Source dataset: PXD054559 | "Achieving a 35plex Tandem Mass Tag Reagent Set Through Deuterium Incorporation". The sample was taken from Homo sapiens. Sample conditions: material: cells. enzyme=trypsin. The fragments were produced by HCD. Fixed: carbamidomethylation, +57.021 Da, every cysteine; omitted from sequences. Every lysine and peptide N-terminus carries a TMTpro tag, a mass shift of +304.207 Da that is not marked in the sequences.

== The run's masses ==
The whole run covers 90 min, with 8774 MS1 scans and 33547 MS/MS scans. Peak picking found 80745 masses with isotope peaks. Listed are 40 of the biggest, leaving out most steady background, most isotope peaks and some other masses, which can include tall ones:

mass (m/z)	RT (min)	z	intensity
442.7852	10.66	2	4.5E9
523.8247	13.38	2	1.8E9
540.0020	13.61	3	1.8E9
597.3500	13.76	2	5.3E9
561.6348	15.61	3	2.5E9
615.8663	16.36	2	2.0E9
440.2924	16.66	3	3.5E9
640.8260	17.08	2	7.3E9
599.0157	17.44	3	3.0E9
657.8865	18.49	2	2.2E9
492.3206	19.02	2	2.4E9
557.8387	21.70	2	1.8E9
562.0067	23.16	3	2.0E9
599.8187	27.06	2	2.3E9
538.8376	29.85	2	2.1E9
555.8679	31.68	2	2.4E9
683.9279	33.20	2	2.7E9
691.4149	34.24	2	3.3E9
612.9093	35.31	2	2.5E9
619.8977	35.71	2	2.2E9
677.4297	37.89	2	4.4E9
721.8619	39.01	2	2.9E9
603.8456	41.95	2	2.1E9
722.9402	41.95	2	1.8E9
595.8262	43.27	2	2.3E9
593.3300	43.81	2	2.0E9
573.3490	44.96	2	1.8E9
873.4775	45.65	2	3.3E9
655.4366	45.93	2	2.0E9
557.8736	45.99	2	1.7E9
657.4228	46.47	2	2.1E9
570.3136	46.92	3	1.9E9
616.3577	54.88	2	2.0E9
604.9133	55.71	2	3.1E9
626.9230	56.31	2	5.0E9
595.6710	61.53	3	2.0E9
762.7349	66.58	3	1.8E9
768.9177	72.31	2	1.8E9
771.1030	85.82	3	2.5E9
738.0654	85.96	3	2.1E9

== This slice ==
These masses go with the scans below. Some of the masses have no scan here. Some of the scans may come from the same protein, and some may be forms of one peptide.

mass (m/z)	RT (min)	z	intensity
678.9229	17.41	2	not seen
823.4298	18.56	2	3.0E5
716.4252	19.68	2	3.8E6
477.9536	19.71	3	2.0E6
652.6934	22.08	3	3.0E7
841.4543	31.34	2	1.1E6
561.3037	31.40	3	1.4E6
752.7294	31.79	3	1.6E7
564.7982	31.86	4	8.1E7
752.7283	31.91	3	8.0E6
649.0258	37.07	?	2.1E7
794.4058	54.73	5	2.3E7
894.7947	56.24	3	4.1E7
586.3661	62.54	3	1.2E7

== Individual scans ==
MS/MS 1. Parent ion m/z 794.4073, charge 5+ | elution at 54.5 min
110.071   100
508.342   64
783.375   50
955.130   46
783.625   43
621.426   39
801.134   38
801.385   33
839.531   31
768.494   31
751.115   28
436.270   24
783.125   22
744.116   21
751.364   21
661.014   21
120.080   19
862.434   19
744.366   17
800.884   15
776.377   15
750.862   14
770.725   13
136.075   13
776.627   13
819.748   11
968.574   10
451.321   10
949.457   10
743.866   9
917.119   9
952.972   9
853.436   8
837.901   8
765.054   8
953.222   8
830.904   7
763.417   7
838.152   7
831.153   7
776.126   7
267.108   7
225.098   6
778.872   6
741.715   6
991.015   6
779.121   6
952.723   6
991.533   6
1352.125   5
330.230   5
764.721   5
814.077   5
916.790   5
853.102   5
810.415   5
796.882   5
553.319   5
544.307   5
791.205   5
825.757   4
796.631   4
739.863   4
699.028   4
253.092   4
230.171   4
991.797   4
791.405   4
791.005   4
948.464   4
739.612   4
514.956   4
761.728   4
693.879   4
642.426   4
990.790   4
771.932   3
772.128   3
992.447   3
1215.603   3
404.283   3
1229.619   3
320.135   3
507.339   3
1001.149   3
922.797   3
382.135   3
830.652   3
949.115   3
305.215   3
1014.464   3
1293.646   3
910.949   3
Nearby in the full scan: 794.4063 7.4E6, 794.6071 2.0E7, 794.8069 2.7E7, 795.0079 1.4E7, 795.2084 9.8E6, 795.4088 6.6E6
Candidates, best first: {"VVRPDSELGERPPEDNQSFQYDHEAFLGK": 0.99}
From: Reticulocalbin-1 (RCN1, Q15293)
Assignments:
- 110.071: imm(H)
- 120.080: imm(F)
- 136.075: imm(Y)
- 225.098: internal DH-CO
- 253.092: internal DH
- 267.108: internal HE
- 305.215: intact tag
- 330.230: b3++
- 382.135: internal DHE
- 404.283: b1
- 436.270: b5++
- 451.321: y1
- 508.342: y2
- 514.956: b11+++
- 544.307: b7++
- 553.319: y7++
- 621.426: y3
- 642.426: b3-NH3
- 661.014: b15+++
- 693.879: b10++
- 699.028: b16+++
- 741.715: b17+++
- 763.417: b11-NH3++
- 768.494: y4
- 770.725: b18+++
- 771.932: b11++
- 791.005: p-NH3^5
- 791.205: p-NH3^5 13C
- 791.405: p-NH3^5 13C2
- 819.748: b19+++
- 839.531: y5
- 862.434: b20+++
- 916.790: b21+++
- 917.119: b21+++ 13C
- 955.130: b22+++
- 968.574: y6
- 991.015: b15++

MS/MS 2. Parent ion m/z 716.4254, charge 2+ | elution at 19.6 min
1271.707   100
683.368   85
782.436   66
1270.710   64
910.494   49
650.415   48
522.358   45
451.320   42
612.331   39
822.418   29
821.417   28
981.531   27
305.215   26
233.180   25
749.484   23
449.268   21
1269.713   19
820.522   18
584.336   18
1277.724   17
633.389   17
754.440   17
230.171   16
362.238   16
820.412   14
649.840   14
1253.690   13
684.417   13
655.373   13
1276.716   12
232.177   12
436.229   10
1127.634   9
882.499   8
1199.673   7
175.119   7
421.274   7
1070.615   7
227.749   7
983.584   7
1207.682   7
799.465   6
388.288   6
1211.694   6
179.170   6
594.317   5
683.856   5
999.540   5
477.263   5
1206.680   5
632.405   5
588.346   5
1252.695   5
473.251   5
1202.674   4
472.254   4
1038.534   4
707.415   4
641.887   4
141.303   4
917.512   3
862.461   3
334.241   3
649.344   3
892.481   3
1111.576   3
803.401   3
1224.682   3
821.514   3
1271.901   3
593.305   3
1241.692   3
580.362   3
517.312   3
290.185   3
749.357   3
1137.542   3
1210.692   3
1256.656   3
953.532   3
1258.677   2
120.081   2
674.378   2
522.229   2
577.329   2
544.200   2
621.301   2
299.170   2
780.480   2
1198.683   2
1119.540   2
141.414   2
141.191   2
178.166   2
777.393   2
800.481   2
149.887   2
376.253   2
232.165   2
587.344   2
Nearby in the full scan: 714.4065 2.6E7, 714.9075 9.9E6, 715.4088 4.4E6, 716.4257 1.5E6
Candidates, best first: {"GSYAVQAK": 0.99}
From: Ezrin (EZR, P15311)
Assignments:
- 299.170: internal AVQ
- 305.215: intact tag
- 334.241: a1
- 362.238: b1
- 421.274: a2
- 449.268: b2
- 451.320: y1
- 522.358: y2
- 584.336: a3
- 594.317: b3-H2O
- 612.331: b3
- 632.405: y3-H2O
- 633.389: y3-NH3
- 650.415: y3
- 655.373: a4
- 683.368: b4
- 707.415: p-H2O++
- 749.484: y4
- 754.440: a5
- 782.436: b5
- 820.522: y5
- 882.499: a6
- 892.481: b6-H2O
- 910.494: b6
- 953.532: a7
- 981.531: b7
- 983.584: y6
- 1070.615: y7

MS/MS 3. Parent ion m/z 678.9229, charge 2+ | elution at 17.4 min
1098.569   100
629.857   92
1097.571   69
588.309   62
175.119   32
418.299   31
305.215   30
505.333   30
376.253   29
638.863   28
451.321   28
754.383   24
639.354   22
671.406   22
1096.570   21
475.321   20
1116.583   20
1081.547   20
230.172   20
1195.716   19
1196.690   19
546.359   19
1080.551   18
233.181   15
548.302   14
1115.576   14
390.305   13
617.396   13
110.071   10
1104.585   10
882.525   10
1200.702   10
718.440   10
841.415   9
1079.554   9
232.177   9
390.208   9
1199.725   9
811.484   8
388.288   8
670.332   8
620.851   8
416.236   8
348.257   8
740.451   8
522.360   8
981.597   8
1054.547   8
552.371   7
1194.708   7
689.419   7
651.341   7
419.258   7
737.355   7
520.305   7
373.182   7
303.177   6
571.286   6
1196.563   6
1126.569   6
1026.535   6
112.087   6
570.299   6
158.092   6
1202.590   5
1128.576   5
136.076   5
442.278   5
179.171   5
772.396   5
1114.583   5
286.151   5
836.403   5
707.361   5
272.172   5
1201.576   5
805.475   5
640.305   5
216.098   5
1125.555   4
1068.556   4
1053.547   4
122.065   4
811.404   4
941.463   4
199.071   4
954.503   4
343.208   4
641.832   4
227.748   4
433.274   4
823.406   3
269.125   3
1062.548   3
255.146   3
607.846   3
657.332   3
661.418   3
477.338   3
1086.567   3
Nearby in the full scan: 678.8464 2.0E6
Candidates, best first: {"AVAATSTK": 0.90}
From: SEC23-interacting protein (SEC23IP, Q9Y6Y8)
Assignments:
- 305.215: intact tag
- 348.257: a1
- 376.253: b1
- 451.321: y1
- 475.321: b2
- 546.359: b3
- 552.371: y2
- 617.396: b4
- 718.440: b5
- 740.451: y4
- 805.475: b6
- 811.484: y5
- 882.525: y6
- 981.597: y7

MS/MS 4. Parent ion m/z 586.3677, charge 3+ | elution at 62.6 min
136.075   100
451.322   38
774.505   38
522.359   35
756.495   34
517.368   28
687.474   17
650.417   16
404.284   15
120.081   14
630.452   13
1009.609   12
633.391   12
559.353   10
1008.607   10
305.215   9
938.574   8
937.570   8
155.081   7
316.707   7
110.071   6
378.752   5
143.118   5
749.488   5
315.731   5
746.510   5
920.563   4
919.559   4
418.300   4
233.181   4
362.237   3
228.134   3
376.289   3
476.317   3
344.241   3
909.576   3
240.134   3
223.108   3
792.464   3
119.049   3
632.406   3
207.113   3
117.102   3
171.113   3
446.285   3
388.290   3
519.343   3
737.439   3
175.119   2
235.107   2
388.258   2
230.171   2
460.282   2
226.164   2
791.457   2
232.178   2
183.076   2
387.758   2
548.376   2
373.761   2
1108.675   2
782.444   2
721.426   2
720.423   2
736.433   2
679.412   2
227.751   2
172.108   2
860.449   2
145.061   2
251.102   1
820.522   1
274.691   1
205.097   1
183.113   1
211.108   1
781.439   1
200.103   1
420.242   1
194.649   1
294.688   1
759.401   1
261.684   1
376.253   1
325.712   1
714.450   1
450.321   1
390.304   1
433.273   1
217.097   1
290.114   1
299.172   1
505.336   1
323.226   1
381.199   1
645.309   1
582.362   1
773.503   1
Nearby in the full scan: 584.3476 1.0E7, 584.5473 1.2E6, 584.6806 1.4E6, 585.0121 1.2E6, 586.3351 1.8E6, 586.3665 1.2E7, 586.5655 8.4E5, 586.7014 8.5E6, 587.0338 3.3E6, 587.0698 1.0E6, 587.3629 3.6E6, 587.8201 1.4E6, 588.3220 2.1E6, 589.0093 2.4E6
Against scan 2, the neutral mass is about 325.25 Da heavier. Shared peaks include scan 2's y1, y2, y3, y4 and y5. Shifted by that mass: scan 2's b1 to 687.474 (b4 here), b2 to 774.505 (b5 here), b3 to 937.570 (b6 here), b4 to 1008.607 (b7 here).
Candidates, best first: {"VLLGSYAVQAK": 0.99}
From: Ezrin (EZR, P15311)
Assignments:
- 136.075: imm(Y)
- 143.118: internal LG-CO
- 145.061: internal GS
- 171.113: internal LG
- 172.108: internal QA-CO
- 200.103: internal QA
- 207.113: internal YA-CO
- 223.108: internal SY-CO
- 226.164: y1++
- 228.134: internal VQ
- 235.107: internal YA
- 251.102: internal SY
- 261.684: y2++
- 299.172: internal AVQ
- 305.215: intact tag
- 325.712: y3++
- 376.289: a1
- 404.284: b1
- 451.322: y1
- 505.336: y2-NH3
- 517.368: b2
- 522.359: y2
- 630.452: b3
- 632.406: y3-H2O
- 633.391: y3-NH3
- 650.417: y3
- 687.474: b4
- 746.510: a5
- 749.488: y4
- 756.495: b5-H2O
- 774.505: b5
- 820.522: y5
- 909.576: a6
- 919.559: b6-H2O
- 920.563: b6-H2O 13C
- 937.570: b6
- 938.574: b6 13C
- 1008.607: b7
- 1009.609: b7 13C

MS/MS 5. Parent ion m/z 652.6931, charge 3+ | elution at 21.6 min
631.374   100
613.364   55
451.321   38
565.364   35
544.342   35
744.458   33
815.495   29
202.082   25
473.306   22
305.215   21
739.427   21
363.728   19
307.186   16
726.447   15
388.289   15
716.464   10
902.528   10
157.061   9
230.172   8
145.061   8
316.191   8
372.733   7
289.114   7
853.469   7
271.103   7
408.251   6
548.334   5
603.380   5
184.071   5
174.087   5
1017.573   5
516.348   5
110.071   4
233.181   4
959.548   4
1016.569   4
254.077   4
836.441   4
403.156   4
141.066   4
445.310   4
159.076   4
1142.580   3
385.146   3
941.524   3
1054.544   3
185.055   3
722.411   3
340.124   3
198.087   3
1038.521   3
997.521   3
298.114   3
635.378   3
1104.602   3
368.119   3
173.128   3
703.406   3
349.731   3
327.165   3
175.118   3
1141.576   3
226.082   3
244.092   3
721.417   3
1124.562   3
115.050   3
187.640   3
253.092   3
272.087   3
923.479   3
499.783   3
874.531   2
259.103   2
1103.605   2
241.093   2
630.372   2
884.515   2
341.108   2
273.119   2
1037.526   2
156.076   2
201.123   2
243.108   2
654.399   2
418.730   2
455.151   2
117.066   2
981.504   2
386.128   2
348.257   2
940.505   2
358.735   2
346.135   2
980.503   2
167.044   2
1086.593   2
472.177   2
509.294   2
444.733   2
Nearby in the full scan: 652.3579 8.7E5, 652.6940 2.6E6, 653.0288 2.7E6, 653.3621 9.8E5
Candidates, best first: {"PAASIASGGSNSSNK": 0.99}
From: SWI/SNF-related matrix-associated actin-dependent regulator of chromatin subfamily A member 5 (SMARCA5, O60264)
Assignments:
- 115.050: internal GG
- 117.066: internal SG-CO
- 141.066: internal AS-H2O
- 145.061: internal SG
- 159.076: internal AS
- 173.128: internal SI-CO
- 174.087: internal SN-CO
- 184.071: internal SN-H2O
- 201.123: internal SI
- 202.082: internal SN
- 241.093: internal GSN-H2O
- 259.103: internal GSN
- 271.103: internal SNS-H2O
- 273.119: internal ASGG
- 289.114: internal SNS
- 305.215: intact tag
- 346.135: internal GSNS
- 403.156: internal NSSN
- 418.730: y5-NH3++
- 445.310: a2
- 451.321: y1
- 473.306: b2
- 516.348: a3
- 544.342: b3
- 548.334: y2-NH3
- 565.364: y2
- 603.380: a4
- 613.364: b4-H2O
- 631.374: b4
- 716.464: a5
- 721.417: y4-H2O
- 726.447: b5-H2O
- 739.427: y4
- 744.458: b5
- 815.495: b6
- 836.441: y5-NH3
- 853.469: y5
- 874.531: a7
- 884.515: b7-H2O
- 902.528: b7
- 923.479: y6-NH3
- 940.505: y6
- 959.548: b8
- 980.503: y7-NH3
- 981.504: y7-NH3 13C
- 997.521: y7
- 1016.569: b9
- 1017.573: b9 13C
- 1037.526: y8-NH3
- 1054.544: y8
- 1103.605: b10
- 1104.602: b10 13C
- 1141.576: y9
- 1142.580: y9 13C

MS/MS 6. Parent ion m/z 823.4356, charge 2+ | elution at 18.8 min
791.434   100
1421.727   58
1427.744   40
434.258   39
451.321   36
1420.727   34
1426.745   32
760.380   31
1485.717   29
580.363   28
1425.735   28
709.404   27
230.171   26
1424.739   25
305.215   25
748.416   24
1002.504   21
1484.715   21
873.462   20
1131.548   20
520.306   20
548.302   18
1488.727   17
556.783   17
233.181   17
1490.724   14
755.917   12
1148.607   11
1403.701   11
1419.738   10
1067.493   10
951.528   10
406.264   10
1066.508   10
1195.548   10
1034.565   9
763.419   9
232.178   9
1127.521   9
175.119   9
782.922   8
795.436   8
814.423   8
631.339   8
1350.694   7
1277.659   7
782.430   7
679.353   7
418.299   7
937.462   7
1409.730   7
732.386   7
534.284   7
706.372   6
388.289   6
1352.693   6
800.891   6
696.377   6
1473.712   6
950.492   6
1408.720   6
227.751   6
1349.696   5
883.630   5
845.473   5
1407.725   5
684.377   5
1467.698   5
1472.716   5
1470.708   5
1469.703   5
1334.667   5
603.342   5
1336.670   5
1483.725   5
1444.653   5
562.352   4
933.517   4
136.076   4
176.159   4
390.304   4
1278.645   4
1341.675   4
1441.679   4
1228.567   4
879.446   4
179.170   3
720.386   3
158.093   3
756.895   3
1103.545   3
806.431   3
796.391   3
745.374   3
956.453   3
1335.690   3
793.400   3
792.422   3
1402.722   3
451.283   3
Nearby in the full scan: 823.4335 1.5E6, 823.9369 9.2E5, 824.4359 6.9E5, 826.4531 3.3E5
Candidates, best first: {"ENM[Oxidation]ELEEK": 0.99}
From: SWI/SNF-related matrix-associated actin-dependent regulator of chromatin subfamily A member 5 (SMARCA5, O60264)
Assignments:
- 305.215: intact tag
- 406.264: a1
- 434.258: b1
- 451.321: y1
- 520.306: a2
- 548.302: b2
- 562.352: y2-H2O
- 580.363: y2
- 631.339: b3-CH4SO
- 709.404: y3
- 760.380: b4-CH4SO
- 791.434: p-CH4SO++
- 814.423: p-H2O++
- 873.462: b5-CH4SO
- 933.517: y5-H2O
- 937.462: b5
- 951.528: y5
- 1002.504: b6-CH4SO
- 1034.565: y6-CH4SO
- 1066.508: b6
- 1131.548: b7-CH4SO
- 1148.607: y7-CH4SO
- 1195.548: b7

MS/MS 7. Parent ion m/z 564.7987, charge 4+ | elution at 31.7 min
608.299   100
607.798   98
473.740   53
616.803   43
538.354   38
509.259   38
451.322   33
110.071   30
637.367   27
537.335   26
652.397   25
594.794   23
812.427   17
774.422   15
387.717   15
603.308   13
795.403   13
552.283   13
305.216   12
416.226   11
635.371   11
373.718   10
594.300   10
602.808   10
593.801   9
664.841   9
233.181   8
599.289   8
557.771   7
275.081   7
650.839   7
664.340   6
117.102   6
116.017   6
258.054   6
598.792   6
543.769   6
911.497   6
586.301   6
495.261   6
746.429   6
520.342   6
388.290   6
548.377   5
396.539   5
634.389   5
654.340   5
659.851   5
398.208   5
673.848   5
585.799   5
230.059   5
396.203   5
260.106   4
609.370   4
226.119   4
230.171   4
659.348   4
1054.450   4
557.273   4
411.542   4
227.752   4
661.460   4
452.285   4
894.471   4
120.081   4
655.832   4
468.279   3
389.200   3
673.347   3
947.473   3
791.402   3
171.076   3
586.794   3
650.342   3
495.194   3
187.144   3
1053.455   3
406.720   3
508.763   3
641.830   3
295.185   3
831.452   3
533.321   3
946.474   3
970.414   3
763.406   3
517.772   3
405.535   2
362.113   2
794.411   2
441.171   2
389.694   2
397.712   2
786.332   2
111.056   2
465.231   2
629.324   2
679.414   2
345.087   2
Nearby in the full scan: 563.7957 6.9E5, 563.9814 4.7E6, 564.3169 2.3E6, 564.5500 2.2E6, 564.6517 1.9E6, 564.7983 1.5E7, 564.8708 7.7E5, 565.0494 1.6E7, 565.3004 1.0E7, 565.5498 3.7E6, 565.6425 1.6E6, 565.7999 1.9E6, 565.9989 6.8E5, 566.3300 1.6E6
Candidates, best first: {"FNAHGDANTIVCNSK": 0.99}
From: Galectin-1 (LGALS1, P09382)
Assignments:
- 110.071: imm(H)
- 120.081: imm(F)
- 260.106: internal VC
- 275.081: internal CN
- 305.216: intact tag
- 362.113: internal CNS
- 387.717: b4++
- 397.712: y4-H2O++
- 398.208: y4-NH3++
- 406.720: y4++
- 416.226: b5++
- 451.322: y1
- 452.285: b1
- 465.231: b6-NH3++
- 473.740: b6++
- 509.259: b7++
- 520.342: y2-H2O
- 538.354: y2
- 557.273: b8-H2O++
- 557.771: b8-NH3++
- 607.798: b9-H2O++
- 608.299: b9-H2O++ 13C
- 609.370: a3
- 616.803: b9++
- 634.389: y3-H2O
- 635.371: y3-NH3
- 637.367: b3
- 652.397: y3
- 664.340: b10-H2O++
- 664.841: b10-H2O++ 13C
- 673.347: b10++
- 673.848: b10++ 13C
- 746.429: a4
- 774.422: b4
- 794.411: y4-H2O
- 795.403: y4-NH3
- 812.427: y4
- 831.452: b5
- 894.471: y5-NH3
- 911.497: y5
- 946.474: b6

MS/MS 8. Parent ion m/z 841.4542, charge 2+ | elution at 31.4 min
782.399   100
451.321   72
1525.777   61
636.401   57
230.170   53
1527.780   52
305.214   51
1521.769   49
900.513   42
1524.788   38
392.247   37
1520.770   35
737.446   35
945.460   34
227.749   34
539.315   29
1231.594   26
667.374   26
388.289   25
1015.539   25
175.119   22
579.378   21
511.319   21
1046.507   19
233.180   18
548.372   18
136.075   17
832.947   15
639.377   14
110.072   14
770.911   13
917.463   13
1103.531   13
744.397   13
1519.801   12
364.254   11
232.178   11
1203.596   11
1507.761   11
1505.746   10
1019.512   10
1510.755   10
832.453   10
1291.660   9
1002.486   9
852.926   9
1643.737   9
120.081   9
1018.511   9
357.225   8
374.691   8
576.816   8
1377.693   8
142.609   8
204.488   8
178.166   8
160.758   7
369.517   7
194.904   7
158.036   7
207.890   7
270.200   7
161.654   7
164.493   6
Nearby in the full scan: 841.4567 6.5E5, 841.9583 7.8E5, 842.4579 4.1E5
Candidates, best first: {"SFQDYTGQK": 0.99}
From: Zinc finger CCHC domain-containing protein 17 (ZCCHC17, Q9NP64)
Assignments:
- 120.081: imm(F)
- 136.075: imm(Y)
- 305.214: intact tag
- 364.254: a1
- 392.247: b1
- 451.321: y1
- 511.319: a2
- 539.315: b2
- 579.378: y2
- 636.401: y3
- 639.377: a3
- 667.374: b3
- 737.446: y4
- 782.399: b4
- 832.453: p-H2O++
- 832.947: p-NH3++
- 900.513: y5
- 917.463: a5
- 945.460: b5
- 1015.539: y6
- 1018.511: a6
- 1019.512: a6 13C
- 1046.507: b6
- 1103.531: b7
- 1203.596: a8
- 1231.594: b8

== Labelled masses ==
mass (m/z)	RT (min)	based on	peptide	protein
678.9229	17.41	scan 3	AVAATSTK	SEC23IP
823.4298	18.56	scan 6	ENM[Oxidation]ELEEK	SMARCA5
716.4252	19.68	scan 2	GSYAVQAK	EZR
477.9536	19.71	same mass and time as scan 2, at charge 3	GSYAVQAK	EZR
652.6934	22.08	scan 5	PAASIASGGSNSSNK	SMARCA5
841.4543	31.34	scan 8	SFQDYTGQK	ZCCHC17
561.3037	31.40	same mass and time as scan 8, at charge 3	SFQDYTGQK	ZCCHC17
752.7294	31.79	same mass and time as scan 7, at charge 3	FNAHGDANTIVCNSK	LGALS1
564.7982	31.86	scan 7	FNAHGDANTIVCNSK	LGALS1
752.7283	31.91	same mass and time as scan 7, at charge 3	FNAHGDANTIVCNSK	LGALS1
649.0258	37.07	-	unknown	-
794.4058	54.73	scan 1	VVRPDSELGERPPEDNQSFQYDHEAFLGK	RCN1
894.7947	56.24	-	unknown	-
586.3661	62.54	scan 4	VLLGSYAVQAK	EZR

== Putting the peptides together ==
- Scans 2 and 4: 2 peptides of Ezrin (EZR, P15311). These scans cover residues 123-133 of its 586 residues.
- Scans 5 and 6: 2 peptides of SWI/SNF-related matrix-associated actin-dependent regulator of chromatin subfamily A member 5 (SMARCA5, O60264). These scans cover residues 20-34 and 1011-1018 of its 1052 residues.